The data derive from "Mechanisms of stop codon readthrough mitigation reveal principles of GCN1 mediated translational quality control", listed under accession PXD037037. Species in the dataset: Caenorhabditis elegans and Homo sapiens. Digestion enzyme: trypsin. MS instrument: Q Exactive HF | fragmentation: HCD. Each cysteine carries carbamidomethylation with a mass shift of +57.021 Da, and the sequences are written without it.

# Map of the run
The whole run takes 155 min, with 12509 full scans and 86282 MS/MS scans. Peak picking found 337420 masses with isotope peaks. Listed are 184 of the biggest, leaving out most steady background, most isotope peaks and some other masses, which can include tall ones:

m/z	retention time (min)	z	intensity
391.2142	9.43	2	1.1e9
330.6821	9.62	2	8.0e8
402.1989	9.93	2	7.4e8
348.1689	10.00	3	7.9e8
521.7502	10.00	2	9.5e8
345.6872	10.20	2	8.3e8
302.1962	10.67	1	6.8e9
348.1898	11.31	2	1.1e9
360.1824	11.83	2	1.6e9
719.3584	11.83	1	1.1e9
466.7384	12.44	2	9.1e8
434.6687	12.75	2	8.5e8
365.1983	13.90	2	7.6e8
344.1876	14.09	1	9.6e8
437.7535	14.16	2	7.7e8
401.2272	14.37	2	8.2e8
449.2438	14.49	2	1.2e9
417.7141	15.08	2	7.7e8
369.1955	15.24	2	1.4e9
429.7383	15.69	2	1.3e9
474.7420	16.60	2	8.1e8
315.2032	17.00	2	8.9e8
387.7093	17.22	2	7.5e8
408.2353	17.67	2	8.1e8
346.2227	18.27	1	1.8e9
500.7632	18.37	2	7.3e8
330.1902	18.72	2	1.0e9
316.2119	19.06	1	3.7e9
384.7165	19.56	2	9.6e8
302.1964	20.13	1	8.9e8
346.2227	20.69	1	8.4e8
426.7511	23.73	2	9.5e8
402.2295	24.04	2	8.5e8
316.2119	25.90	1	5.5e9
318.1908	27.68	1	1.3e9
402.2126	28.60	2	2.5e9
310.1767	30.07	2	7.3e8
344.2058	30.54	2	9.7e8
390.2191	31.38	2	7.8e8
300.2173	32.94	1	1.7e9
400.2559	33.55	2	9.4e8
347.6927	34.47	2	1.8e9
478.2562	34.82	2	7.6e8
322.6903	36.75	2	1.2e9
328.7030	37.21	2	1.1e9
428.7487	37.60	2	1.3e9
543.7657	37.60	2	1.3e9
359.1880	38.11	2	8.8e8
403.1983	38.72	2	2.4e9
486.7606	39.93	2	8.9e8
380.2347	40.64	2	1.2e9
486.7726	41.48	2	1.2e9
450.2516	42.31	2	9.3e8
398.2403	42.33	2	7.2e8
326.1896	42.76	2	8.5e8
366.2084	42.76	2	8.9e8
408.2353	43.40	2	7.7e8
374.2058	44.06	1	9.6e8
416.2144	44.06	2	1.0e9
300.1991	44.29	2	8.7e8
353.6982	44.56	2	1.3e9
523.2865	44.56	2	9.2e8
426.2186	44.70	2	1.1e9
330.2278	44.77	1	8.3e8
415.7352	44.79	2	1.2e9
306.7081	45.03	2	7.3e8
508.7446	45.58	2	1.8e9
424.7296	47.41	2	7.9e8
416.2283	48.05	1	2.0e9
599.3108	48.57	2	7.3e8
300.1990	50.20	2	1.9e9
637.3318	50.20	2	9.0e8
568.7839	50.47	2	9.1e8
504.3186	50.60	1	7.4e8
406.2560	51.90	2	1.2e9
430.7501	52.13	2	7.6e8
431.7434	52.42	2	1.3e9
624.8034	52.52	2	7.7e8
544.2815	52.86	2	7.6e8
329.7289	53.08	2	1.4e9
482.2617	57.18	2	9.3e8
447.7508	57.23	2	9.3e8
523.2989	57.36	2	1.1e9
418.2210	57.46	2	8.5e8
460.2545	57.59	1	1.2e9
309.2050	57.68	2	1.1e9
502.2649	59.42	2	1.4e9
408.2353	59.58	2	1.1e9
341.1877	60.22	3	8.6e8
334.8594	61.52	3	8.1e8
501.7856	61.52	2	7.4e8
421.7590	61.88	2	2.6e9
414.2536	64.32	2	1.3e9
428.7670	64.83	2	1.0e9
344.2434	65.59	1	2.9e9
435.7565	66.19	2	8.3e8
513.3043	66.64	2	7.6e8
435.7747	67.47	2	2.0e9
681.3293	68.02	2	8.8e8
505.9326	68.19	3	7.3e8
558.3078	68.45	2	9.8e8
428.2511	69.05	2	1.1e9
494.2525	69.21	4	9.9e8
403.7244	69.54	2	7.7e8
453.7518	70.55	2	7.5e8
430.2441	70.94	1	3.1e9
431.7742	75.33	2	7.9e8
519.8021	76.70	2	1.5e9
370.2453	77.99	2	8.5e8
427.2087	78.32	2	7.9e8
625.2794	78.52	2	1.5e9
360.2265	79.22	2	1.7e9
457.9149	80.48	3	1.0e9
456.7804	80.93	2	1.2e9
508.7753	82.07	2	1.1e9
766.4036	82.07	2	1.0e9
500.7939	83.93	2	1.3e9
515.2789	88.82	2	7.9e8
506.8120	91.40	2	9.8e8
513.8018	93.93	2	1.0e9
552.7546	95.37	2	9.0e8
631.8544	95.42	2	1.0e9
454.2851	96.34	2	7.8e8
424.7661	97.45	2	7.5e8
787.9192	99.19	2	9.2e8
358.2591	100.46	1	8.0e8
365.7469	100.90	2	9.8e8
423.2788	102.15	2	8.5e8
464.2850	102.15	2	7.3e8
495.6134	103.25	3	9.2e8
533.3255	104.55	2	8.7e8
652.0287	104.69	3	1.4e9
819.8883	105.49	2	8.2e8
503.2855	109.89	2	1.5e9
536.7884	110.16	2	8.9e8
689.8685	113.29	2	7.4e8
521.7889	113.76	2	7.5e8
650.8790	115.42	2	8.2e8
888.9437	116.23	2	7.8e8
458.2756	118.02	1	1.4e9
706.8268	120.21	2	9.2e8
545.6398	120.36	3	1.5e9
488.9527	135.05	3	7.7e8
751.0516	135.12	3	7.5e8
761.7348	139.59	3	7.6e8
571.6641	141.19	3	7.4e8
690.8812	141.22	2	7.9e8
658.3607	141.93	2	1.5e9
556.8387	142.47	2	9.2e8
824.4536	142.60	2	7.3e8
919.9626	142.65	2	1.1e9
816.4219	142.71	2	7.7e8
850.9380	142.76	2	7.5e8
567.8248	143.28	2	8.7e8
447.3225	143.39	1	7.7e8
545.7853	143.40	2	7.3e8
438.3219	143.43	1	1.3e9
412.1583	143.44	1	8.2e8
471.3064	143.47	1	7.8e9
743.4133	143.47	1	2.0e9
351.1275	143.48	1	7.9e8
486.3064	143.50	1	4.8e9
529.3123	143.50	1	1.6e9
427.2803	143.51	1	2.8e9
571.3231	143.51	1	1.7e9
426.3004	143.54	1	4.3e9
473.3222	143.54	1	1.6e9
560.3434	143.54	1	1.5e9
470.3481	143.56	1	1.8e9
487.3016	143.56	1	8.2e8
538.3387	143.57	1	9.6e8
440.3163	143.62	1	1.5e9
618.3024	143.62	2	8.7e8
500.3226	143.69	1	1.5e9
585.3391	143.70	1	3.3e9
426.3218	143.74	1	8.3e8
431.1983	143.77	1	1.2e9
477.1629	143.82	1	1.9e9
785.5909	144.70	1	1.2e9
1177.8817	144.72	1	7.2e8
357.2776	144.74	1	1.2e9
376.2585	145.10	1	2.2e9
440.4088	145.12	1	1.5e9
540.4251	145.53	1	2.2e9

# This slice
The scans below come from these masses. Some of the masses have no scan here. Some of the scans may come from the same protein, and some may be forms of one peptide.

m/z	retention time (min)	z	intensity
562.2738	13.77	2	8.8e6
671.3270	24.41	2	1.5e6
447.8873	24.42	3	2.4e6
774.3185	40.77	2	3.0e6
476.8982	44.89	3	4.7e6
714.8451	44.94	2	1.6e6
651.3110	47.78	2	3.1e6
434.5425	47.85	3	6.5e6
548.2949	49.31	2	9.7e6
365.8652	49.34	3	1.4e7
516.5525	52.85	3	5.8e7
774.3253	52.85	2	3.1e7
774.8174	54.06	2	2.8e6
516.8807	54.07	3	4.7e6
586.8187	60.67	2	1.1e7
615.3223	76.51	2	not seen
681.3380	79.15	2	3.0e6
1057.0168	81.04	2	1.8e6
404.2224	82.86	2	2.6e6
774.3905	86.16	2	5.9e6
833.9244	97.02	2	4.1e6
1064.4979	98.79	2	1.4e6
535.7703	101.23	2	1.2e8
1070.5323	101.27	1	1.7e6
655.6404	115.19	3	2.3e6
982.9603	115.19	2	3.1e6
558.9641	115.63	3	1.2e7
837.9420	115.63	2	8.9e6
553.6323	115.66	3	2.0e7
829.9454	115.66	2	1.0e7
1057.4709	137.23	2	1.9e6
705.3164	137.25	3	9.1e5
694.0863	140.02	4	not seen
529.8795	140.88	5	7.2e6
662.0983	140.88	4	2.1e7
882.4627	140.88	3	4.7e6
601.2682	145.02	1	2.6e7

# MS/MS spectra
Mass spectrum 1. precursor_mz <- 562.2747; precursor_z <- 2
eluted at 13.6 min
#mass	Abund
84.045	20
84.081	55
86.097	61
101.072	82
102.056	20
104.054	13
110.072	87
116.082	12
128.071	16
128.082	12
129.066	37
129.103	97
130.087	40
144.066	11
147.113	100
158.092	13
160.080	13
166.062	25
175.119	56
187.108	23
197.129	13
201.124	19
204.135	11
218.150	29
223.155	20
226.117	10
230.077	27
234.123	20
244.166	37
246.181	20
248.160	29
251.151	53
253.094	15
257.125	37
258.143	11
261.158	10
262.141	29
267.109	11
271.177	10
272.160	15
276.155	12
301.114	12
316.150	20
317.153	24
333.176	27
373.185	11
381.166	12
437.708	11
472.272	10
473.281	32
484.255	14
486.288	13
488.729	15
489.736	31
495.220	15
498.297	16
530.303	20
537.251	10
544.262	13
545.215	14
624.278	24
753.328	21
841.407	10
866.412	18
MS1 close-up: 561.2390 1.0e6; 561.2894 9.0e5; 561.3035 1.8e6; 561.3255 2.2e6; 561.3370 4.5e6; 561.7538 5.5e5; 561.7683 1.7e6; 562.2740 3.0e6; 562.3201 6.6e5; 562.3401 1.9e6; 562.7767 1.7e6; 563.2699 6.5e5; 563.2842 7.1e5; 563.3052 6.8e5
Interpreted peaks: 84.045 -> immonium E-H2O, 84.081 -> immonium K-NH3, 86.097 -> immonium L/I, 101.072 -> a_2, 102.056 -> immonium E, 129.066 -> b_2, 129.103 -> y_1-H2O, 130.087 -> y_1-NH3, 147.113 -> y_1, 248.160 -> y_2, 257.125 -> b_3, 488.729 -> y_9-H2O 2+, 537.251 -> y_5, 624.278 -> y_6, 753.328 -> y_7, 866.412 -> y_8
Matches:
* GAQIESSSDTK selected as M+1 | 90%
Protein: Transient receptor potential cation channel subfamily A member 1 homolog (trpa-1, Q18297)

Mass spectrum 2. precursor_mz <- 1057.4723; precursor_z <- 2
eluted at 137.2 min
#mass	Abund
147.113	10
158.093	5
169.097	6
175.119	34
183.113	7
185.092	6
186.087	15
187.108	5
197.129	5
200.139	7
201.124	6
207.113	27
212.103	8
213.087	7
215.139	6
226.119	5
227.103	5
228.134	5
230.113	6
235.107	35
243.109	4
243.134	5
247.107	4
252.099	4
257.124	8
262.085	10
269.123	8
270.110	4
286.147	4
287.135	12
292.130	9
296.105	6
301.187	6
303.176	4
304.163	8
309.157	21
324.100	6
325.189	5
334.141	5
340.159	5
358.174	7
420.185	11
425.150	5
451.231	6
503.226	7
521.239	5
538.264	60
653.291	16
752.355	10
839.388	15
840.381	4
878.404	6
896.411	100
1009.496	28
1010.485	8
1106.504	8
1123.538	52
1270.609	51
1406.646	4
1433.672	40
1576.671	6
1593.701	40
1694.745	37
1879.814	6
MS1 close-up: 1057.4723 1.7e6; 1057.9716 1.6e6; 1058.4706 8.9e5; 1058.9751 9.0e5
Interpreted peaks: 158.093 -> y_1-NH3, 169.097 -> internal-SV-H2O, 175.119 -> y_1, 186.087 -> internal-GQ, 187.108 -> internal-SV, 200.139 -> internal-NI-CO, 207.113 -> a_2, 212.103 -> internal-QT-H2O, 228.134 -> internal-NI, 230.113 -> internal-QT, 235.107 -> b_2, 257.124 -> internal-AGQ, 262.085 -> internal-TC, 286.147 -> y_2-H2O, 287.135 -> y_2-NH3, 292.130 -> b_3, 296.105 -> internal-CY-CO, 304.163 -> y_2, 324.100 -> internal-CY, 358.174 -> internal-AGQT, 420.185 -> b_4, 425.150 -> internal-TCY, 451.231 -> y_3, 503.226 -> b_5-H2O, 521.239 -> b_5, 538.264 -> y_4, 653.291 -> y_5, 752.355 -> y_6, 839.388 -> y_7, 878.404 -> y_8-H2O, 896.411 -> y_8, 1009.496 -> y_9, 1106.504 -> y_10-NH3, 1123.538 -> y_10, 1270.609 -> y_11, 1433.672 -> y_12, 1576.671 -> b_14, 1593.701 -> y_13, 1694.745 -> y_14, 1879.814 -> y_16
Matches:
* YAGQTCYFNIGSVDSFER | 99%
Protein: AFG3-like protein spg-7 (spg-7, Q9N3T5)

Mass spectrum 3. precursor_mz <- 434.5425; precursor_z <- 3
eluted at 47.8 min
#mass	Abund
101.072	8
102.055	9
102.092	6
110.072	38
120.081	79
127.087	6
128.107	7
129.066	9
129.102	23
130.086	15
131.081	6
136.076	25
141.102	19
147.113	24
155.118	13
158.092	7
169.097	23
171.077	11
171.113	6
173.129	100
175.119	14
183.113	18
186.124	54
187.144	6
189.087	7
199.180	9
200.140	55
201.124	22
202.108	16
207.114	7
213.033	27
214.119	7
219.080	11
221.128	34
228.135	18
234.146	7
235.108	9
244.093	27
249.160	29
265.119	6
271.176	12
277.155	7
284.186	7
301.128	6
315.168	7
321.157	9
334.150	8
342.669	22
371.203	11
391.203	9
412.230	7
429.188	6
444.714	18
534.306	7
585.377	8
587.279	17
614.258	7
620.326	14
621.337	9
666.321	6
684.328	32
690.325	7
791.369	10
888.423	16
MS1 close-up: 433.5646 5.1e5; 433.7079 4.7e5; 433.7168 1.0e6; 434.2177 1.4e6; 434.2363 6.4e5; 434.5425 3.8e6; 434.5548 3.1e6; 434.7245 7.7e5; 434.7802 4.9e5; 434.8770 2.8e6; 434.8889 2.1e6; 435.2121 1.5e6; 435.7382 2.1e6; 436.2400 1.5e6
Interpreted peaks: 102.055 -> immonium E, 110.072 -> immonium H, 120.081 -> immonium F, 129.102 -> y_1-H2O, 130.086 -> y_1-NH3, 147.113 -> y_1, 200.140 -> a_2, 228.135 -> b_2, 234.146 -> y_2, 244.093 -> internal-AGD, 271.176 -> a_3, 342.669 -> y_6 2+, 371.203 -> y_3, 587.279 -> y_5, 666.321 -> y_6-H2O, 684.328 -> y_6
Matches:
* NLAGDFPSEHSK | 95%
Protein: Protein pat-12 (pat-12, Q95QA6)

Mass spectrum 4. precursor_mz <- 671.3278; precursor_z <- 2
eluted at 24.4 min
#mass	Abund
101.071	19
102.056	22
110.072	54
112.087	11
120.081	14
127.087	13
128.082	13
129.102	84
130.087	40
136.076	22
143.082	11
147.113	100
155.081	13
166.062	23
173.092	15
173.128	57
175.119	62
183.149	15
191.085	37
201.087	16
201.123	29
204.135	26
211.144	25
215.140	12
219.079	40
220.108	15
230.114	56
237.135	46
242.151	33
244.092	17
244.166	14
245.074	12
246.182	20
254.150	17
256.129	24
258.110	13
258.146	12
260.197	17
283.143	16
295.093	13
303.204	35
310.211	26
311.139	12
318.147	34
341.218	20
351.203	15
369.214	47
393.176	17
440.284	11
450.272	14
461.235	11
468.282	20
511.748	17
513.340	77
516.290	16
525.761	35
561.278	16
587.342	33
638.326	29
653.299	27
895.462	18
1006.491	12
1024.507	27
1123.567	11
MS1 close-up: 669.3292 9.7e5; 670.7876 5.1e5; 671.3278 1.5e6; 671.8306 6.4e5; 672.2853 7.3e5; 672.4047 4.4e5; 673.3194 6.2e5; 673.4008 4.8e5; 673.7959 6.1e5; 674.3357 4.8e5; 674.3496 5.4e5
Interpreted peaks: 102.056 -> immonium E, 110.072 -> immonium H, 129.102 -> y_1-H2O, 130.087 -> y_1-NH3, 147.113 -> y_1, 155.081 -> b_2-CH4SO, 191.085 -> a_2, 219.079 -> b_2, 254.150 -> b_3-CH4SO, 260.197 -> y_2, 318.147 -> b_3, 587.342 -> y_5, 895.462 -> y_8, 1006.491 -> y_9-H2O, 1024.507 -> y_9, 1123.567 -> y_10
Matches:
* M[Oxidation]AVEGNHPETLK | 99%
Protein: Transient receptor potential cation channel subfamily A member 1 homolog (trpa-1, Q18297)

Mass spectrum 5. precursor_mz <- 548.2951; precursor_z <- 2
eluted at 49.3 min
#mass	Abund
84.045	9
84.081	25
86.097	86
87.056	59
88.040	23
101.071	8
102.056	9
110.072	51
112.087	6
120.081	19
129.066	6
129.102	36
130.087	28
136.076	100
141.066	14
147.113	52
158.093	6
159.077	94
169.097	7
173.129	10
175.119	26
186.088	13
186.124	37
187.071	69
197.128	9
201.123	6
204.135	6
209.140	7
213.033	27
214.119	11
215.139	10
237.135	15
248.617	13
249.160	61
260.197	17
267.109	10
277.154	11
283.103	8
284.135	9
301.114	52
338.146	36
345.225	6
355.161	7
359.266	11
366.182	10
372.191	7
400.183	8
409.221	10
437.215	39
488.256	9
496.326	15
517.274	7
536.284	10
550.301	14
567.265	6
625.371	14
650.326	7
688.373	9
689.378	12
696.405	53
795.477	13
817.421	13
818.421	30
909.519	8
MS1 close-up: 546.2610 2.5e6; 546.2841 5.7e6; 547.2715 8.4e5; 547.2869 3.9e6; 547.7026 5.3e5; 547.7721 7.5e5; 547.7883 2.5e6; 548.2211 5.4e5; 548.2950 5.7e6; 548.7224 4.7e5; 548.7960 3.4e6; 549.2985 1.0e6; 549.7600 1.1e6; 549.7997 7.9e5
Interpreted peaks: 84.045 -> immonium E-H2O, 84.081 -> immonium K-NH3, 86.097 -> immonium L/I, 87.056 -> immonium N, 88.040 -> a_1, 102.056 -> immonium E, 110.072 -> immonium H, 129.102 -> y_1-H2O, 130.087 -> y_1-NH3, 147.113 -> y_1, 158.093 -> internal-AN-CO, 159.077 -> a_2, 186.088 -> internal-AN, 186.124 -> internal-NV-CO, 187.071 -> b_2, 209.140 -> internal-HV-CO, 214.119 -> internal-NV, 237.135 -> internal-HV, 260.197 -> y_2, 267.109 -> internal-EH, 283.103 -> b_3-H2O, 301.114 -> b_3, 338.146 -> internal-AEH, 359.266 -> y_3, 372.191 -> a_4, 400.183 -> b_4, 437.215 -> internal-VAEH, 496.326 -> y_4, 625.371 -> y_5, 696.405 -> y_6, 795.477 -> y_7, 909.519 -> y_8
Matches:
* DANVAEHVLK | 99%
Protein: DNA replication licensing factor MCM3 (mcm-3, Q9XVR7)

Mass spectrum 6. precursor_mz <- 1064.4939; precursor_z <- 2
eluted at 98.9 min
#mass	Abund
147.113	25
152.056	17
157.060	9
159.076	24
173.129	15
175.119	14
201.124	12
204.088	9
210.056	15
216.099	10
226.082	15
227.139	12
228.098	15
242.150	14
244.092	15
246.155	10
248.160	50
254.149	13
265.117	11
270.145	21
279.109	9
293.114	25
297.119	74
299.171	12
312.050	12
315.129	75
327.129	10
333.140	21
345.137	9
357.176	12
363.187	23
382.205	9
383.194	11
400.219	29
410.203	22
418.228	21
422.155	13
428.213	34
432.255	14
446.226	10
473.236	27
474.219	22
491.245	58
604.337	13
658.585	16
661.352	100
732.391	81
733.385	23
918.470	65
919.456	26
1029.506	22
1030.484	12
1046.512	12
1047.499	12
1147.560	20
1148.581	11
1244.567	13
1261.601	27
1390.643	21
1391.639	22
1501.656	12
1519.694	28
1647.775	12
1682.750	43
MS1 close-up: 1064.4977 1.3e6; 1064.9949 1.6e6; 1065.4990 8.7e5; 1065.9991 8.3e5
Interpreted peaks: 147.113 -> y_1, 159.076 -> b_2, 173.129 -> internal-SI-CO, 201.124 -> internal-SI, 216.099 -> internal-NT, 226.082 -> internal-EN-H2O, 228.098 -> b_3-H2O, 242.150 -> internal-IQ, 244.092 -> internal-EN, 248.160 -> y_2, 265.117 -> internal-YE-CO, 293.114 -> internal-YE, 299.171 -> internal-GIQ, 315.129 -> b_4-H2O, 327.129 -> internal-ENT-H2O, 333.140 -> b_4, 345.137 -> internal-ENT, 357.176 -> internal-IQD, 363.187 -> y_3, 418.228 -> a_5, 422.155 -> internal-YEE, 428.213 -> b_5-H2O, 446.226 -> b_5, 473.236 -> y_4-H2O, 474.219 -> y_4-NH3, 491.245 -> y_4, 604.337 -> y_5, 661.352 -> y_6, 732.391 -> y_7, 918.470 -> y_8, 1029.506 -> y_9-NH3, 1046.512 -> y_9, 1147.560 -> y_10, 1244.567 -> y_11-NH3, 1261.601 -> y_11, 1390.643 -> y_12, 1391.639 -> y_12 M+1, 1519.694 -> y_13, 1682.750 -> y_14
Matches:
* ASSSIYEENTQWAGIQDTK | 99%
Protein: DNA replication licensing factor MCM3 (mcm-3, Q9XVR7)

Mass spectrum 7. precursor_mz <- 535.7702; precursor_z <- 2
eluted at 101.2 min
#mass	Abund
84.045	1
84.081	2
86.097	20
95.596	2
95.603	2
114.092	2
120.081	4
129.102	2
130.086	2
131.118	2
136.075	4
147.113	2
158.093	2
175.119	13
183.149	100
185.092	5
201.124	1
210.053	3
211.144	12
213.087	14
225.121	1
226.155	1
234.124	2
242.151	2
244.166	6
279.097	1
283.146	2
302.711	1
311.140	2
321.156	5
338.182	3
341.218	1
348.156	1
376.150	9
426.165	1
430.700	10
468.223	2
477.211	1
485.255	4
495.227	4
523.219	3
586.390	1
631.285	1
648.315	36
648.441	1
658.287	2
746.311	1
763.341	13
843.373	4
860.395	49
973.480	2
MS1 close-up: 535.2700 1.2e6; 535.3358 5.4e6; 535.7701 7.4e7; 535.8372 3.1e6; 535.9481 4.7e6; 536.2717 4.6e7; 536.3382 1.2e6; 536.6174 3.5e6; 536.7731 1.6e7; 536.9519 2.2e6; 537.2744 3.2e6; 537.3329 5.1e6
Interpreted peaks: 86.097 -> immonium L/I, 120.081 -> immonium F, 136.075 -> immonium Y, 158.093 -> y_1-NH3, 175.119 -> y_1, 183.149 -> a_2, 185.092 -> internal-PD-CO, 211.144 -> b_2, 213.087 -> internal-PD, 279.097 -> internal-DY, 283.146 -> internal-YF-CO, 311.140 -> internal-YF, 321.156 -> y_2-NH3, 338.182 -> y_2, 376.150 -> internal-PDY, 426.165 -> internal-DYF, 430.700 -> y_6 2+, 468.223 -> y_3-NH3, 485.255 -> y_3, 523.219 -> internal-PDYF, 631.285 -> y_4-NH3, 648.315 -> y_4, 746.311 -> y_5-NH3, 763.341 -> y_5, 843.373 -> y_6-NH3, 860.395 -> y_6, 973.480 -> y_7
Matches:
* PIPDYFYR | 99%
Protein: Probable NADH dehydrogenase [ubiquinone] 1 beta subcomplex subunit 2, mitochondrial (ndub-2, Q20412)

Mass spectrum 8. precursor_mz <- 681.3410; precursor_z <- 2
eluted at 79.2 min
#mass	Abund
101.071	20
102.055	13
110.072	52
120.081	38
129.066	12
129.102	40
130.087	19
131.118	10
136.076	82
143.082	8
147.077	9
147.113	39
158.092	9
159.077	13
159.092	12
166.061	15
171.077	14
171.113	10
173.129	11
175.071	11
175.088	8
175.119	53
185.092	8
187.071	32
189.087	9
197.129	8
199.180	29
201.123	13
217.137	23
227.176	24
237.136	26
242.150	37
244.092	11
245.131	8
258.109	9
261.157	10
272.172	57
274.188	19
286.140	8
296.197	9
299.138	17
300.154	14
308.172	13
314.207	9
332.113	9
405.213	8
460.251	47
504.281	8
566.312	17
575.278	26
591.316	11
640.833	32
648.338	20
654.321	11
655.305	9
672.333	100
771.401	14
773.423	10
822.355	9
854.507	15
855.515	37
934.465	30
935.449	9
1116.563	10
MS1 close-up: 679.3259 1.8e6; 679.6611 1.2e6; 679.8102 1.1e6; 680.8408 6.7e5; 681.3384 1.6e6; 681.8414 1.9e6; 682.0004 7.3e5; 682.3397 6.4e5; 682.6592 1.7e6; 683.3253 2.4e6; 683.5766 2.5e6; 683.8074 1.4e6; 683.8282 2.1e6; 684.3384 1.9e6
Interpreted peaks: 101.071 -> immonium Q, 102.055 -> immonium E, 136.076 -> immonium Y, 158.092 -> y_1-NH3, 159.077 -> a_2, 175.119 -> y_1, 187.071 -> b_2, 274.188 -> y_2, 286.140 -> internal-GEV, 300.154 -> b_3, 405.213 -> internal-LQY, 460.251 -> y_4, 504.281 -> internal-LQYV, 575.278 -> y_5, 654.321 -> y_6-H2O, 655.305 -> y_6-NH3, 672.333 -> y_6, 771.401 -> y_7, 934.465 -> y_8
Matches:
* GELQYVPN[Deamidated]GEVR | 99%
Protein: Protein pat-12 (pat-12, Q95QA6)

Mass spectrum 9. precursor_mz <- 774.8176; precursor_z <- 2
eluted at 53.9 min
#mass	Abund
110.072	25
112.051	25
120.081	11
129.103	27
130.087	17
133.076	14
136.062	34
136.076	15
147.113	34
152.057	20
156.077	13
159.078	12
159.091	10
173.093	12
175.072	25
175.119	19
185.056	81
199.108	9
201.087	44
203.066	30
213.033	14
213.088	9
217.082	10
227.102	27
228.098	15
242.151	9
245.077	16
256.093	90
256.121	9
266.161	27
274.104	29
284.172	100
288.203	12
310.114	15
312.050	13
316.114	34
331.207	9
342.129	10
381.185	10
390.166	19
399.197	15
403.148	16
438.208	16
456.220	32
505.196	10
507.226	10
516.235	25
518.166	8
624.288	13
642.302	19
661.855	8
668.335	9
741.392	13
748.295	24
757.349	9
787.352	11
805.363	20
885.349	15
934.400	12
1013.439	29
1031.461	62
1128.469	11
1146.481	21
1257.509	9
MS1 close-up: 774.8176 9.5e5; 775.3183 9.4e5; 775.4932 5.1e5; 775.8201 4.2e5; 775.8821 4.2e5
Interpreted peaks: 110.072 -> immonium H, 129.103 -> y_1-H2O, 130.087 -> y_1-NH3, 136.076 -> immonium Y, 147.113 -> y_1, 159.078 -> internal-SA, 159.091 -> immonium W, 173.093 -> internal-AE-CO, 175.072 -> a_2, 185.056 -> b_2-H2O, 199.108 -> internal-PE-CO, 201.087 -> internal-AE, 203.066 -> b_2, 213.088 -> internal-DP, 217.082 -> internal-ED-CO, 227.102 -> internal-PE, 245.077 -> internal-ED, 256.093 -> b_3-H2O, 266.161 -> y_2-H2O, 274.104 -> b_3, 284.172 -> y_2, 310.114 -> internal-GN[Deamidated]H, 316.114 -> internal-AED, 342.129 -> internal-EDP, 381.185 -> y_3-H2O, 390.166 -> internal-PEY, 399.197 -> y_3, 403.148 -> b_4, 438.208 -> y_4-H2O, 456.220 -> y_4, 505.196 -> internal-DPEY, 507.226 -> y_8-H2O 2+, 516.235 -> y_8 2+, 518.166 -> b_5, 642.302 -> y_5, 748.295 -> internal-PEYWGN[Deamidated], 805.363 -> y_6, 934.400 -> y_7, 1013.439 -> y_8-H2O, 1031.461 -> y_8, 1128.469 -> y_9-H2O, 1146.481 -> y_9, 1257.509 -> y_10-H2O
Matches:
* DSAEDPEYWGN[Deamidated]HK | 99%
Protein: Probable NADH dehydrogenase [ubiquinone] 1 beta subcomplex subunit 2, mitochondrial (ndub-2, Q20412)

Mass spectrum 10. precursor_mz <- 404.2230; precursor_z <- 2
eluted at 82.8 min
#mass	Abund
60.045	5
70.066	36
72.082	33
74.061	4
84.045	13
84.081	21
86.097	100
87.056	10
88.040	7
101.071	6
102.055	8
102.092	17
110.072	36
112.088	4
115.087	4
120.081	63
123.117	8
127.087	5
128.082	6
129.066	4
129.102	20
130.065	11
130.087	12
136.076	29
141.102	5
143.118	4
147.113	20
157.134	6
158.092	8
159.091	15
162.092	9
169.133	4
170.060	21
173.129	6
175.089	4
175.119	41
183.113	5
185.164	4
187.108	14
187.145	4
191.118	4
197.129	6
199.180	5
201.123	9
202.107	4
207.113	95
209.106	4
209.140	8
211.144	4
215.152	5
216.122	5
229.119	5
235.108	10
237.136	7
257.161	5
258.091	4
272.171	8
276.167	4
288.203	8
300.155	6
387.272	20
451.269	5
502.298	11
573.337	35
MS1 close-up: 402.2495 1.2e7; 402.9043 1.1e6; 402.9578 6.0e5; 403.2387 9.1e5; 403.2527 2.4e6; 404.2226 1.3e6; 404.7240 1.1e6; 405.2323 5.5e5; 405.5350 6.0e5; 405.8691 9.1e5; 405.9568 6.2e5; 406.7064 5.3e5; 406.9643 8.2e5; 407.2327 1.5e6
Interpreted peaks: 60.045 -> a_1, 72.082 -> immonium V, 86.097 -> immonium L/I, 88.040 -> immonium D, 112.088 -> immonium R-NH3, 120.081 -> immonium F, 158.092 -> y_1-NH3, 175.119 -> y_1, 201.123 -> internal-DL-CO, 207.113 -> a_2, 229.119 -> internal-DL, 235.108 -> b_2, 257.161 -> y_2-NH3, 300.155 -> internal-ADL, 387.272 -> y_3, 502.298 -> y_4, 573.337 -> y_5
Matches:
* SFADLVR | 30%
* SFADIVR | 30%
The I/L forms fit the peaks equally well.
Protein: Signal transducer and activator of transcription b (sta-2, Q20977) (or a close relative), if the peptide is right

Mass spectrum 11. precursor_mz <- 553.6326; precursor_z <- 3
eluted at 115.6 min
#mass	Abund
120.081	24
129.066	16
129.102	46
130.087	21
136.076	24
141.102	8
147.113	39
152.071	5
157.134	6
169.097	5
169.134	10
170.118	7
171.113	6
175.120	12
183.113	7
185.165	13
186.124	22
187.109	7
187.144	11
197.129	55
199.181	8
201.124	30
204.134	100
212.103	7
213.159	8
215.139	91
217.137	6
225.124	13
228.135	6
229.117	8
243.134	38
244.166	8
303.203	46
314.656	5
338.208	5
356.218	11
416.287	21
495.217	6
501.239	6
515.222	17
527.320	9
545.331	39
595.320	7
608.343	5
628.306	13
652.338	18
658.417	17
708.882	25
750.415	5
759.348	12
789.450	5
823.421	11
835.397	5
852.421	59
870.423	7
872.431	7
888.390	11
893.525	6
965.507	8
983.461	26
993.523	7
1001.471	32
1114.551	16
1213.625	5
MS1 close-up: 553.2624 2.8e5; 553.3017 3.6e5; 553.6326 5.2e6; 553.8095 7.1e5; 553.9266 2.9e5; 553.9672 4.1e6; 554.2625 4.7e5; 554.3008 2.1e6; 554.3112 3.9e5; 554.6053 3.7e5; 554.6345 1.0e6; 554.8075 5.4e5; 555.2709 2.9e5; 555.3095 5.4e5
Interpreted peaks: 129.102 -> y_1-H2O, 130.087 -> y_1-NH3, 147.113 -> y_1, 185.165 -> internal-LV-CO, 186.124 -> y_2-H2O, 187.109 -> y_2-NH3, 204.134 -> y_2, 213.159 -> internal-LV, 215.139 -> a_2, 225.124 -> b_2-H2O, 228.135 -> internal-LN, 243.134 -> b_2, 303.203 -> y_3, 338.208 -> b_3-H2O, 356.218 -> b_3, 416.287 -> y_4, 501.239 -> b_8 2+, 515.222 -> internal-NRED, 527.320 -> y_5-H2O, 545.331 -> y_5, 595.320 -> y_10 2+, 652.338 -> y_11 2+, 658.417 -> y_6, 708.882 -> y_12 2+, 789.450 -> y_7, 852.421 -> b_7-H2O, 870.423 -> b_7, 983.461 -> b_8-H2O, 1001.471 -> b_8, 1114.551 -> b_9
Matches:
* EILNREDMIELVGK | 99%
Protein: AFG3-like protein spg-7 (spg-7, Q9N3T5)

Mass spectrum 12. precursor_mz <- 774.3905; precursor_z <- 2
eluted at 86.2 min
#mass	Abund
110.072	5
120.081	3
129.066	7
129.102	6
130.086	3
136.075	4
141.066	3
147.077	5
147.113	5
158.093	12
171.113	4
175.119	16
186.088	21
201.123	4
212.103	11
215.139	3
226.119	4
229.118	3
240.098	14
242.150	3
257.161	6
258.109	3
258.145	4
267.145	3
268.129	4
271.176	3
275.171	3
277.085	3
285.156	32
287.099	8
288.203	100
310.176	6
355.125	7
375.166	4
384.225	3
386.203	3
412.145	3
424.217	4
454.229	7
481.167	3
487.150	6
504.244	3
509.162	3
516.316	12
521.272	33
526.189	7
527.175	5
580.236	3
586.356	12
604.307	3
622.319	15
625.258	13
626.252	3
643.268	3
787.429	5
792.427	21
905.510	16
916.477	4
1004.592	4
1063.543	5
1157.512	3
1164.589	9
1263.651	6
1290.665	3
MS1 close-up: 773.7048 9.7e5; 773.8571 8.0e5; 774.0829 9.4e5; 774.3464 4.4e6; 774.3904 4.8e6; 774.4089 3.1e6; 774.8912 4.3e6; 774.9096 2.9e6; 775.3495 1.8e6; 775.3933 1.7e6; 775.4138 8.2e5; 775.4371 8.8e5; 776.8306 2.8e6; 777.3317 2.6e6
Interpreted peaks: 129.102 -> y_1-H2O, 130.086 -> y_1-NH3, 136.075 -> immonium Y, 147.113 -> y_1, 240.098 -> b_2-H2O, 258.109 -> b_2, 287.099 -> internal-DGN, 310.176 -> y_2, 355.125 -> b_3-H2O, 375.166 -> internal-PNY, 412.145 -> b_4-H2O, 424.217 -> y_3, 504.244 -> y_4-NH3, 521.272 -> y_4, 526.189 -> b_5-H2O, 527.175 -> b_5-NH3, 604.307 -> y_5-H2O, 622.319 -> y_5, 625.258 -> b_6-H2O, 643.268 -> b_6, 792.427 -> y_7, 905.510 -> y_8, 1290.665 -> y_12
Matches:
* EQDGNVIGITPNYK | 99%
Protein: Protein pat-12 (pat-12, Q95QA6)
Probable co-eluting peptide: NAVVTFESNPTIQK/2 at m/z 774.41, with 186.088 -> b_2, 275.171 -> y_2, 285.156 -> b_3, 384.225 -> b_4, 586.356 -> y_5, 787.429 -> y_7, 916.477 -> y_8, 1063.543 -> y_9, 1164.589 -> y_10, 1263.651 -> y_11

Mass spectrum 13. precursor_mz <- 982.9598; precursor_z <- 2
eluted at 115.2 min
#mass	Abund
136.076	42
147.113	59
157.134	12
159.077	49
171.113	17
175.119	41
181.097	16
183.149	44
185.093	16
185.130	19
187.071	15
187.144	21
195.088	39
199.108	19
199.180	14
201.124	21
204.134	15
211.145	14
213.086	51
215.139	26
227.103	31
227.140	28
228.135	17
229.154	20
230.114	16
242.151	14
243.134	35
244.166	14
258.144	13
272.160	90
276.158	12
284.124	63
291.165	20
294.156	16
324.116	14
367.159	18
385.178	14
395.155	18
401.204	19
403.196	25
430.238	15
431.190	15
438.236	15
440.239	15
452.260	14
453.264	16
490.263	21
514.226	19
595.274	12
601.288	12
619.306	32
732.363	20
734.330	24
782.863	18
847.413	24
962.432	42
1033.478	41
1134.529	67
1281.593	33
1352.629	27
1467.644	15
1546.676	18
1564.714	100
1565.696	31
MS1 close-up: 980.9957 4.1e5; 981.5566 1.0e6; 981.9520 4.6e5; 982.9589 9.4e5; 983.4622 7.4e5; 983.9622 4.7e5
Interpreted peaks: 147.113 -> y_1, 157.134 -> internal-AL-CO, 159.077 -> b_2, 185.093 -> internal-PD-CO, 185.130 -> internal-AL, 187.071 -> internal-DA, 199.108 -> internal-EP-CO, 213.086 -> internal-PD, 215.139 -> internal-LE-CO, 227.103 -> internal-EP, 230.114 -> internal-QT, 243.134 -> internal-LE, 244.166 -> a_3, 272.160 -> b_3, 284.124 -> internal-PDA, 401.204 -> b_4, 431.190 -> internal-PDAF, 490.263 -> y_4, 595.274 -> b_6-H2O, 601.288 -> y_5-H2O, 619.306 -> y_5, 734.330 -> y_6, 782.863 -> y_14 2+, 847.413 -> y_7, 962.432 -> y_8, 1033.478 -> y_9, 1134.529 -> y_10, 1281.593 -> y_11, 1352.629 -> y_12, 1467.644 -> y_13, 1564.714 -> y_14
Matches:
* SALEPDAFTADLDENQTK | 99%
Protein: Prion-like (glutamine/asparagine-rich) domain bearing protein pqn-59 (pqn-59, O61708)

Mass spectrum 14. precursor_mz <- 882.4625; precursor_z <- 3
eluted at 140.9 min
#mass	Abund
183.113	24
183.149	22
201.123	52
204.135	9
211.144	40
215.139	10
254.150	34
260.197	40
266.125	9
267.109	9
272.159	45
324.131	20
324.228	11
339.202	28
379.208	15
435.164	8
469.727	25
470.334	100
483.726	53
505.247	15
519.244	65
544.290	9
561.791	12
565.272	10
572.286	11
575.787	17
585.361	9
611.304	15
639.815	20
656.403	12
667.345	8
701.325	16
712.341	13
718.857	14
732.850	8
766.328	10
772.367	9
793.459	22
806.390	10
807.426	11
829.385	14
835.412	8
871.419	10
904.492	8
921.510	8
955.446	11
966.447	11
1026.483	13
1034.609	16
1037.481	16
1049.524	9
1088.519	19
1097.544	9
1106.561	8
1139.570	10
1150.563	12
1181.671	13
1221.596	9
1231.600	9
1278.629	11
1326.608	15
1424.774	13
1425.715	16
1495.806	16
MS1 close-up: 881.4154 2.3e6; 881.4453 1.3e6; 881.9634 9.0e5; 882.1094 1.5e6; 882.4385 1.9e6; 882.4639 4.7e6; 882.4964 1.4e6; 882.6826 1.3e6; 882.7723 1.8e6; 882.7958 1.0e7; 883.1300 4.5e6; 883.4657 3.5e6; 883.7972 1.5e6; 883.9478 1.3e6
Interpreted peaks: 183.113 -> b_2-H2O, 183.149 -> internal-PL-CO, 201.123 -> b_2, 211.144 -> internal-PL, 254.150 -> b_3-H2O, 260.197 -> y_2, 266.125 -> internal-QH, 267.109 -> internal-HE, 272.159 -> b_3, 324.131 -> internal-HAD, 324.228 -> internal-PLL, 379.208 -> internal-LQH, 470.334 -> y_4, 483.726 -> b_9 2+, 519.244 -> b_10 2+, 544.290 -> a_5, 572.286 -> b_5, 575.787 -> b_11 2+, 585.361 -> y_5, 611.304 -> b_12 2+, 639.815 -> b_13 2+, 656.403 -> y_6, 701.325 -> b_6, 732.850 -> b_14 2+, 772.367 -> b_7, 793.459 -> y_7, 806.390 -> b_15 2+, 829.385 -> b_8, 904.492 -> y_8-NH3, 921.510 -> y_8, 966.447 -> b_9, 1034.609 -> y_9, 1037.481 -> b_10, 1088.519 -> b_20 2+, 1150.563 -> b_11, 1181.671 -> y_10, 1221.596 -> b_12, 1278.629 -> b_13, 1424.774 -> y_12, 1495.806 -> y_13
Matches:
* TVAYHEAGHAIAGWFLQHADPLLK | 99%
Protein: AFG3-like protein spg-7 (spg-7, Q9N3T5)

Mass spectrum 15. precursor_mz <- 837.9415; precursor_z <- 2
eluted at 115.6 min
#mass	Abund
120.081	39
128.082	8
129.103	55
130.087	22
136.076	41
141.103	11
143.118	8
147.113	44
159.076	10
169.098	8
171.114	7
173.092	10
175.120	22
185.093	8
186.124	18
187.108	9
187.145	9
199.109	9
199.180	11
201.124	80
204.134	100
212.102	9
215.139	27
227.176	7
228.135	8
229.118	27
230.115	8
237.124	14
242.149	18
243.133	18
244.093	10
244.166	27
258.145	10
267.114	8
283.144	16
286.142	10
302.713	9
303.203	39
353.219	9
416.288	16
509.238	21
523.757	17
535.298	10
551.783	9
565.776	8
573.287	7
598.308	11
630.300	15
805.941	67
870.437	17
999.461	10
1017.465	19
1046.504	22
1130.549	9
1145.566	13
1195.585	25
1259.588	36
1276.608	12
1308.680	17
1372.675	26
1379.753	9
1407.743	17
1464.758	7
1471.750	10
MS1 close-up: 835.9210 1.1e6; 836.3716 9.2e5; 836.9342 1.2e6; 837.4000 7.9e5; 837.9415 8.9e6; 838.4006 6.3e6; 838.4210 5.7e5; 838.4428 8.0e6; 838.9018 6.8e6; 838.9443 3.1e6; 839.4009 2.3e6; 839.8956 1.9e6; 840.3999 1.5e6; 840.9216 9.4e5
Compared with scan 11, this peptide measures about 15.99 Da heavier. Shared peaks include that scan's b_2, b_7, y_1, y_2, y_3 and y_4. Shifted by that mass, divided by the ion's charge: scan 11's b_8 to 1017.465, b_8 2+ to 509.238, b_9 to 1130.549.
Interpreted peaks: 129.103 -> y_1-H2O, 130.087 -> y_1-NH3, 147.113 -> y_1, 186.124 -> y_2-H2O, 187.108 -> y_2-NH3, 204.134 -> y_2, 215.139 -> a_2, 243.133 -> b_2, 303.203 -> y_3, 416.288 -> y_4, 509.238 -> b_8 2+, 565.776 -> b_9 2+, 630.300 -> b_10 2+, 805.941 -> precursor-CH4SO 2+, 870.437 -> b_7, 999.461 -> b_8-H2O, 1017.465 -> b_8, 1130.549 -> b_9, 1259.588 -> b_10, 1308.680 -> b_11-CH4SO, 1372.675 -> b_11, 1407.743 -> b_12-CH4SO, 1471.750 -> b_12
Matches:
* EILNREDM[Oxidation]IELVGK | 99%
Protein: AFG3-like protein spg-7 (spg-7, Q9N3T5)

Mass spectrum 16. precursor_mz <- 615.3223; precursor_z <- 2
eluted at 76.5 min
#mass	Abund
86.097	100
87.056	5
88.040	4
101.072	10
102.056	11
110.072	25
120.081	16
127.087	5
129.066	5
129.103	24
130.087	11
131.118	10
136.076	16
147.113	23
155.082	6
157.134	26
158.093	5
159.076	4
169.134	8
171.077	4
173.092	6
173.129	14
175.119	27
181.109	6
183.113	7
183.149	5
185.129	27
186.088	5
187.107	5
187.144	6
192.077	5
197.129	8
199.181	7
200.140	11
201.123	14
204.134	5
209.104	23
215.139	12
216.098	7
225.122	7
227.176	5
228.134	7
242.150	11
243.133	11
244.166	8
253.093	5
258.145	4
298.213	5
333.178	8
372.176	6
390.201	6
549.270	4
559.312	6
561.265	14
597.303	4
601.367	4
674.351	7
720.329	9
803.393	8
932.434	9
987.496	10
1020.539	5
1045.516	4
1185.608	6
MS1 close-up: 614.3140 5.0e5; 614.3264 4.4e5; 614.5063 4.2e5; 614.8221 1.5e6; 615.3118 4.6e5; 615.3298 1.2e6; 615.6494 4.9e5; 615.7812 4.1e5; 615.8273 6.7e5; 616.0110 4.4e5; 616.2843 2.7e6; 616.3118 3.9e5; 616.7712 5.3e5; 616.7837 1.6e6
Interpreted peaks: 86.097 -> immonium L/I, 87.056 -> immonium N, 102.056 -> immonium E, 129.103 -> y_1-H2O, 130.087 -> y_1-NH3, 147.113 -> y_1, 157.134 -> a_2, 185.129 -> b_2, 258.145 -> y_2-H2O, 298.213 -> b_3, 372.176 -> internal-LEE, 390.201 -> y_3, 561.265 -> y_5, 674.351 -> y_6, 803.393 -> y_7, 932.434 -> y_8, 1045.516 -> y_9
Matches:
* ALLEEIGNNEK | 99%
Protein: Protein pop-1 (pop-1, Q10666)

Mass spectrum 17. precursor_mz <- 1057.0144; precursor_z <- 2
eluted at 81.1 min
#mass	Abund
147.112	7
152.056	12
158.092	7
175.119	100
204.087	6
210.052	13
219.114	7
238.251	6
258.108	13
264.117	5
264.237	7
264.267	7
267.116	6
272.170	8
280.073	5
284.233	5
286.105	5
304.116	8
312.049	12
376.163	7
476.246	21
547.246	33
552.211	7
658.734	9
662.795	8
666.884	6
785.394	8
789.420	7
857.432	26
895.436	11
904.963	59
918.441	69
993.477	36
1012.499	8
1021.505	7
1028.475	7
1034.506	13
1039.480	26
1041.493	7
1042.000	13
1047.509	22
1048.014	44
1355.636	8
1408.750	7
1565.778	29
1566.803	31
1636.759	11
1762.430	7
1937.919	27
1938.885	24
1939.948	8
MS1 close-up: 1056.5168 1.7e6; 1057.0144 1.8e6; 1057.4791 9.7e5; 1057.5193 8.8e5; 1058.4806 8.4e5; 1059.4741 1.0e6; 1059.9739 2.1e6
Interpreted peaks: 158.092 -> y_1-NH3, 175.119 -> y_1, 286.105 -> b_3-H2O, 304.116 -> b_3, 476.246 -> y_4, 547.246 -> b_5, 789.420 -> y_7, 904.963 -> y_16 2+, 1047.509 -> precursor-H2O 2+, 1048.014 -> precursor-NH3 2+, 1355.636 -> y_12, 1565.778 -> y_14, 1636.759 -> b_15, 1937.919 -> b_18
Matches:
* SSESRPITTSNYLAESVDR selected as M+1 | 75%
Protein: Protein pat-12 (pat-12, Q95QA6), if the peptide is right

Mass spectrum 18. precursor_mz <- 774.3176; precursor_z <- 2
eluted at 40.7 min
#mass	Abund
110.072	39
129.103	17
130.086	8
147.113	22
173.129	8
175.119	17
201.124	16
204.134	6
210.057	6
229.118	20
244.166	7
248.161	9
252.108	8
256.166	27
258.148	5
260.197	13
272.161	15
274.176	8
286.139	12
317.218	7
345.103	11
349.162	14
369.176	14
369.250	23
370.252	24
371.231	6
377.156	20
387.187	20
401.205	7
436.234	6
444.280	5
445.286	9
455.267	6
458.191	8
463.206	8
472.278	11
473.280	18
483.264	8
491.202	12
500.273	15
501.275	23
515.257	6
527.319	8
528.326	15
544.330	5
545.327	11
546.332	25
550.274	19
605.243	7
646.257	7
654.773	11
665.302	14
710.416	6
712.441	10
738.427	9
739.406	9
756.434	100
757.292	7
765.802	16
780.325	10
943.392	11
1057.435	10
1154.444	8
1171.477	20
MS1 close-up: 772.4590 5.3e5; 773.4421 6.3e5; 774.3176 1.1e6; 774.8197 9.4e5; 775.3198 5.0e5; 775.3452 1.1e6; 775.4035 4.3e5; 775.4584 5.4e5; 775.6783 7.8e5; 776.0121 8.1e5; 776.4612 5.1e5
Interpreted peaks: 110.072 -> immonium H, 175.119 -> y_1, 345.103 -> internal-DDN, 349.162 -> a_3, 377.156 -> b_3, 436.234 -> y_3, 463.206 -> a_4, 491.202 -> b_4, 550.274 -> y_4, 605.243 -> b_5, 646.257 -> y_10-NH3 2+, 654.773 -> y_10 2+, 665.302 -> y_5, 765.802 -> precursor-NH3 2+, 780.325 -> y_6, 943.392 -> y_7, 1057.435 -> y_8, 1154.444 -> y_9-NH3, 1171.477 -> y_9
Matches:
* [Gln->pyro-Glu]-QQHNNYDDNFNR | 99%
Protein: Protein pat-12 (pat-12, Q95QA6)

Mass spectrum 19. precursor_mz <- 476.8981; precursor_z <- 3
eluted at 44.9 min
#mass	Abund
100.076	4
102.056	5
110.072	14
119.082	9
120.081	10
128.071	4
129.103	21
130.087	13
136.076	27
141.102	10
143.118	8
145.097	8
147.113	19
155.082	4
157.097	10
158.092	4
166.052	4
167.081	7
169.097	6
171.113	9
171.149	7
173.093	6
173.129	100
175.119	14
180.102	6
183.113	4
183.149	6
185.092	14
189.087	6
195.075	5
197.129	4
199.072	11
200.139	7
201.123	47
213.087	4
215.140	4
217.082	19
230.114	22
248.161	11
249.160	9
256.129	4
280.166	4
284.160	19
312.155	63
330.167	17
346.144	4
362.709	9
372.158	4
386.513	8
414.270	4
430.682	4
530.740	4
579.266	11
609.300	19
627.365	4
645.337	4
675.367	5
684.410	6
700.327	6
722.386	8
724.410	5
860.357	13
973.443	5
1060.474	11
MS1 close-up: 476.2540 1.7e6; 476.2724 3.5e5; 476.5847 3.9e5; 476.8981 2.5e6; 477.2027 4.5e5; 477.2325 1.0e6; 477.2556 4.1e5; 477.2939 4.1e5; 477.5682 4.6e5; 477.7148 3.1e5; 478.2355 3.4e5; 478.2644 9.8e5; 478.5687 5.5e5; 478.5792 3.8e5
Interpreted peaks: 102.056 -> immonium E, 110.072 -> immonium H, 129.103 -> y_1-H2O, 130.087 -> y_1-NH3, 147.113 -> y_1, 173.129 -> a_2, 180.102 -> y_3-H2O 2+, 183.113 -> b_2-H2O, 201.123 -> b_2, 248.161 -> y_2, 256.129 -> internal-APS, 386.513 -> y_10 3+, 430.682 -> y_7 2+, 530.740 -> y_9 2+, 579.266 -> y_10 2+, 700.327 -> y_6, 860.357 -> y_7, 973.443 -> y_8, 1060.474 -> y_9
Matches:
* SLAPSICGHEETK | 99%
Protein: DNA replication licensing factor MCM3 (mcm-3, Q9XVR7)

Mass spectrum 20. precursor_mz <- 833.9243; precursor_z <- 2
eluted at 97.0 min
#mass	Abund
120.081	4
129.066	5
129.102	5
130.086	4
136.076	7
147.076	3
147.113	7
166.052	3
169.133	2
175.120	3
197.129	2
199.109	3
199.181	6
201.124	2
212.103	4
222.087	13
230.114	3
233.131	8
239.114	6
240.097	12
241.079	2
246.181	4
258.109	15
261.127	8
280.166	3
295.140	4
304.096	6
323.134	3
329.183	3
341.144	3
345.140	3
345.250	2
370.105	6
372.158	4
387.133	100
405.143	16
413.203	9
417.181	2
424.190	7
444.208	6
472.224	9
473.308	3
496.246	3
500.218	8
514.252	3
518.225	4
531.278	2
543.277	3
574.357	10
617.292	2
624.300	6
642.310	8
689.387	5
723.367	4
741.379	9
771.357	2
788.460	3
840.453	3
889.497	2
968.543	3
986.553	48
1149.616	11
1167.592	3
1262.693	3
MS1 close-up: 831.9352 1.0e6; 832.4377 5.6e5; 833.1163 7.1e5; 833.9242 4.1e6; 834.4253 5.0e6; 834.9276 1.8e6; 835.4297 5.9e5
Interpreted peaks: 129.102 -> y_1-H2O, 130.086 -> y_1-NH3, 136.076 -> immonium Y, 147.113 -> y_1, 199.109 -> internal-PT, 201.124 -> internal-TV, 230.114 -> a_2, 233.131 -> internal-M[Oxidation]L-CO, 240.097 -> b_2-H2O, 241.079 -> b_2-NH3, 246.181 -> y_2, 258.109 -> b_2, 261.127 -> internal-M[Oxidation]L, 329.183 -> internal-TQV, 341.144 -> b_3-CH4SO, 345.140 -> internal-DTQ, 345.250 -> y_3, 387.133 -> b_3-H2O, 405.143 -> b_3, 413.203 -> internal-PTVD, 424.190 -> internal-M[Oxidation]LY, 444.208 -> internal-VDTQ, 473.308 -> y_4, 500.218 -> b_4-H2O, 514.252 -> internal-PTVDT, 518.225 -> b_4, 574.357 -> y_5, 617.292 -> b_5-CH4SO, 642.310 -> internal-PTVDTQ, 689.387 -> y_6, 788.460 -> y_7, 889.497 -> y_8, 968.543 -> y_9-H2O, 986.553 -> y_9, 1149.616 -> y_10, 1262.693 -> y_11
Matches:
* EQM[Oxidation]LYPTVDTQVVK | 99%
Protein: Protein pat-12 (pat-12, Q95QA6)

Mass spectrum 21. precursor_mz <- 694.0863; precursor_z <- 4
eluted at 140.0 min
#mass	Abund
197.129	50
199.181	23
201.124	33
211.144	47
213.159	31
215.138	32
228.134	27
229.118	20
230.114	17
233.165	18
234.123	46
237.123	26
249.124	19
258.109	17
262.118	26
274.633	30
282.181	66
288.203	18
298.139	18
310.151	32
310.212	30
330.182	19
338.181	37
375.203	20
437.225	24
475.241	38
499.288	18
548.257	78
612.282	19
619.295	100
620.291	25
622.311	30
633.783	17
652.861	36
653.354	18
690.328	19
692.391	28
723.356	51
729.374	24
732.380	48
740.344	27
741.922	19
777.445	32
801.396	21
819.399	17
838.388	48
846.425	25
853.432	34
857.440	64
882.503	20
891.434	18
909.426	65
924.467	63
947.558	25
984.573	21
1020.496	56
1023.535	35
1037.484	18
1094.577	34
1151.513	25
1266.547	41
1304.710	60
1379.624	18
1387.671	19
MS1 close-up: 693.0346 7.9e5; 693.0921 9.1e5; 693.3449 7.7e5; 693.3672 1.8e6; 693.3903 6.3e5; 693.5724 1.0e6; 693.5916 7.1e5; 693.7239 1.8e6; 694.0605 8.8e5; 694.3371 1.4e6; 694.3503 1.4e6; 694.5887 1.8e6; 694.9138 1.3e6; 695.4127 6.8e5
Interpreted peaks: 338.181 -> y_2, 375.203 -> internal-LNF, 475.241 -> y_3, 499.288 -> b_4, 622.311 -> y_4, 633.783 -> y_10 2+, 690.328 -> y_11 2+, 723.356 -> y_5, 729.374 -> b_6, 838.388 -> y_6, 857.440 -> b_7, 909.426 -> y_7, 1020.496 -> b_8, 1037.484 -> y_8, 1151.513 -> y_9, 1266.547 -> y_10, 1379.624 -> y_11
Matches:
* KQEITEQYLNFLDNQADTFHYR | 99%
Protein: DNA replication licensing factor MCM3 (mcm-3, Q9XVR7)

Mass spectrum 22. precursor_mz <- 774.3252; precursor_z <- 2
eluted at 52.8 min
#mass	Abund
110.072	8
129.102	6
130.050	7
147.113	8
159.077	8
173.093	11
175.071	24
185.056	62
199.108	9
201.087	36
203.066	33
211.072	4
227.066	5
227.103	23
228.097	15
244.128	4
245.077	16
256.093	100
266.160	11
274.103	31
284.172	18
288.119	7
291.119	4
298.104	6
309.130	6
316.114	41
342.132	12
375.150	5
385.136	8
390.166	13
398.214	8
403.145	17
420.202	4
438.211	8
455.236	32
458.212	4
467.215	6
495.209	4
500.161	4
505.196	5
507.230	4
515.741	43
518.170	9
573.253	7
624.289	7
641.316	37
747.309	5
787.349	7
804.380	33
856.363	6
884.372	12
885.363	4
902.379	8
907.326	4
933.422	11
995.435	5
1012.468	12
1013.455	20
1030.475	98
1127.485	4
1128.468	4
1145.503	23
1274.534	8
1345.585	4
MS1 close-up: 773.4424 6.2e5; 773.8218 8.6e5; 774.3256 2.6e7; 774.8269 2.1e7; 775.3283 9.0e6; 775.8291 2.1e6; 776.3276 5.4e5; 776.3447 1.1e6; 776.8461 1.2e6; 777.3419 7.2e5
Relative to scan 9, the neutral mass is about 0.98 Da lighter. The peaks in common include scan 9's b_2, b_3, b_4, b_5, y_1 and y_2. Shifted by that mass: scan 9's y_3 to 398.214, y_4 to 455.236, y_5 to 641.316, y_6 to 804.380, y_7 to 933.422.
Interpreted peaks: 110.072 -> immonium H, 129.102 -> y_1-H2O, 147.113 -> y_1, 159.077 -> internal-SA, 173.093 -> internal-AE-CO, 175.071 -> a_2, 185.056 -> b_2-H2O, 199.108 -> internal-PE-CO, 201.087 -> internal-AE, 203.066 -> b_2, 227.066 -> internal-ED-H2O, 227.103 -> internal-PE, 245.077 -> internal-ED, 256.093 -> b_3-H2O, 266.160 -> y_2-H2O, 274.103 -> b_3, 284.172 -> y_2, 288.119 -> internal-SAE, 298.104 -> internal-AED-H2O, 309.130 -> internal-GNH, 316.114 -> internal-AED, 342.132 -> internal-EDP, 375.150 -> a_4, 385.136 -> b_4-H2O, 390.166 -> internal-PEY, 398.214 -> y_3, 403.145 -> b_4, 438.211 -> y_4-NH3, 455.236 -> y_4, 458.212 -> y_7-H2O 2+, 467.215 -> y_7 2+, 495.209 -> internal-WGNH, 500.161 -> b_5-H2O, 505.196 -> internal-DPEY, 507.230 -> y_8-NH3 2+, 515.741 -> y_8 2+, 518.170 -> b_5, 573.253 -> y_9 2+, 624.289 -> y_5-NH3, 641.316 -> y_5, 747.309 -> internal-PEYWGN, 787.349 -> y_6-NH3, 804.380 -> y_6, 907.326 -> b_8, 933.422 -> y_7, 1012.468 -> y_8-H2O, 1013.455 -> y_8-NH3, 1030.475 -> y_8, 1127.485 -> y_9-H2O, 1128.468 -> y_9-NH3, 1145.503 -> y_9, 1274.534 -> y_10, 1345.585 -> y_11
Matches:
* DSAEDPEYWGNHK | 99%
Protein: Probable NADH dehydrogenase [ubiquinone] 1 beta subcomplex subunit 2, mitochondrial (ndub-2, Q20412)

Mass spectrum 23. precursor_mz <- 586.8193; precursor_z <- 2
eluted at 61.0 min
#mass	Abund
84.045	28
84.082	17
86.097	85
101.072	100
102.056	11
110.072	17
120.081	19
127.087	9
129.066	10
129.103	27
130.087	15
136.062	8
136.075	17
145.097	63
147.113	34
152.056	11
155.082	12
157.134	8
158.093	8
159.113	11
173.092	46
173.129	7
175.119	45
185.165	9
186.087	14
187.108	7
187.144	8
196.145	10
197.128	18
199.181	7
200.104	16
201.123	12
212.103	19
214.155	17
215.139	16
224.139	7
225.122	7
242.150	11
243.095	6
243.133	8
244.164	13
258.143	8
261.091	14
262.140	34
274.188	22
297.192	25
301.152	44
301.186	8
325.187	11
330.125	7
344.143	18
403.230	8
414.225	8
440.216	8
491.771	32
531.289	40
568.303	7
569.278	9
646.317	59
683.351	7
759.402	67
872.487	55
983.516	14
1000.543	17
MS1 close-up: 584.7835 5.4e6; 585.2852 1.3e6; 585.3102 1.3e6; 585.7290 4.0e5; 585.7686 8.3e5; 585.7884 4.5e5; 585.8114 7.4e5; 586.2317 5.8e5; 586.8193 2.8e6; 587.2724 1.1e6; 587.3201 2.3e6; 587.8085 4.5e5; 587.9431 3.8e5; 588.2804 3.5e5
Interpreted peaks: 84.045 -> immonium E-H2O, 86.097 -> immonium L/I, 101.072 -> immonium Q, 102.056 -> immonium E, 145.097 -> a_2, 155.082 -> b_2-H2O, 158.093 -> y_1-NH3, 173.092 -> b_2, 175.119 -> y_1, 200.104 -> internal-AQ, 214.155 -> internal-QL-CO, 242.150 -> internal-QL, 274.188 -> y_2, 301.152 -> b_3, 403.230 -> y_3, 491.771 -> y_8-H2O 2+, 531.289 -> y_4, 646.317 -> y_5, 759.402 -> y_6, 872.487 -> y_7, 983.516 -> y_8-NH3, 1000.543 -> y_8
Matches:
* TAQLIDQEVR | 99%
Protein: AFG3-like protein spg-7 (spg-7, Q9N3T5)

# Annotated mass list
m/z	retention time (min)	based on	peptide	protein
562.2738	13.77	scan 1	GAQIESSSDTK selected as M+1	trpa-1
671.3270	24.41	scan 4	M[Oxidation]AVEGNHPETLK	trpa-1
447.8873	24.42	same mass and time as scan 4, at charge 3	M[Oxidation]AVEGNHPETLK	trpa-1
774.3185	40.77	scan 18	[Gln->pyro-Glu]-QQHNNYDDNFNR	pat-12
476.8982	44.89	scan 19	SLAPSICGHEETK	mcm-3
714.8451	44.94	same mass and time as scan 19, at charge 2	SLAPSICGHEETK	mcm-3
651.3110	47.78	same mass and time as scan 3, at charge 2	NLAGDFPSEHSK	pat-12
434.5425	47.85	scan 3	NLAGDFPSEHSK	pat-12
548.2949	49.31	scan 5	DANVAEHVLK	mcm-3
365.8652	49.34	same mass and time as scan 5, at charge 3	DANVAEHVLK	mcm-3
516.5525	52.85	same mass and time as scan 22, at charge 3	DSAEDPEYWGNHK	ndub-2
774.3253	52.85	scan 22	DSAEDPEYWGNHK	ndub-2
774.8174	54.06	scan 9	DSAEDPEYWGN[Deamidated]HK	ndub-2
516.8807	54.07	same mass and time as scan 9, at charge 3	DSAEDPEYWGN[Deamidated]HK	ndub-2
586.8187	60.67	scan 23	TAQLIDQEVR	spg-7
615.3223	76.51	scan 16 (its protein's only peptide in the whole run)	ALLEEIGNNEK	pop-1 (rests on one peptide)
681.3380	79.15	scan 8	GELQYVPN[Deamidated]GEVR	pat-12
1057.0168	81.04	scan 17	SSESRPITTSNYLAESVDR selected as M+1 (uncertain)	pat-12, if the peptide is right
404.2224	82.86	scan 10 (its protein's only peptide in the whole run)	SFADLVR (only a guess)	sta-2 (or a close relative), if the peptide is right (rests on one peptide)
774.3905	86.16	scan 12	EQDGNVIGITPNYK	pat-12
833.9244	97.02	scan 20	EQM[Oxidation]LYPTVDTQVVK	pat-12
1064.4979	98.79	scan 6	ASSSIYEENTQWAGIQDTK	mcm-3
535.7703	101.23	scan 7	PIPDYFYR	ndub-2
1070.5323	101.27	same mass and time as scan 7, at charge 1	PIPDYFYR	ndub-2
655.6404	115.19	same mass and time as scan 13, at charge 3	SALEPDAFTADLDENQTK	pqn-59
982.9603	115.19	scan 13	SALEPDAFTADLDENQTK	pqn-59
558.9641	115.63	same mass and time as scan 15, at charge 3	EILNREDM[Oxidation]IELVGK	spg-7
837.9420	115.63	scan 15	EILNREDM[Oxidation]IELVGK	spg-7
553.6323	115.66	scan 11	EILNREDMIELVGK	spg-7
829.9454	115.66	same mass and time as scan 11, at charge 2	EILNREDMIELVGK	spg-7
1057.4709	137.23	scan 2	YAGQTCYFNIGSVDSFER	spg-7
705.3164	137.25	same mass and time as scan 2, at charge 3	YAGQTCYFNIGSVDSFER	spg-7
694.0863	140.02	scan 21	KQEITEQYLNFLDNQADTFHYR	mcm-3
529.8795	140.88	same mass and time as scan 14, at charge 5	TVAYHEAGHAIAGWFLQHADPLLK	spg-7
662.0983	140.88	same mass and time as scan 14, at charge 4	TVAYHEAGHAIAGWFLQHADPLLK	spg-7
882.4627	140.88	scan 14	TVAYHEAGHAIAGWFLQHADPLLK	spg-7
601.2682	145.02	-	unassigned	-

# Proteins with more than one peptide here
- Scans 1 and 4: 2 peptides of Transient receptor potential cation channel subfamily A member 1 homolog (trpa-1, Q18297). These scans cover residues 284-295 and 597-607 of its 1211 residues.
- Scans 2, 11, 14, 15 and 23: 4 peptides of AFG3-like protein spg-7 (spg-7, Q9N3T5). These scans cover residues 183-200, 555-578, 678-687 and 719-732 of its 782 residues.
- Scans 3, 8, 12, 18 and 20: 5 peptides of Protein pat-12 (pat-12, Q95QA6). These scans cover residues 40-53, 115-126, 340-353, 440-451 and 468-479 of its 663 residues. Scan 17 may belong here too.
- Scans 5, 6, 19 and 21: 4 peptides of DNA replication licensing factor MCM3 (mcm-3, Q9XVR7). These scans cover residues 18-39, 305-317, 497-506 and 540-558 of its 812 residues.
- Scans 7, 9 and 22: 2 peptides of Probable NADH dehydrogenase [ubiquinone] 1 beta subcomplex subunit 2, mitochondrial (ndub-2, Q20412). These scans cover residues 76-83 and 141-153 of its 160 residues.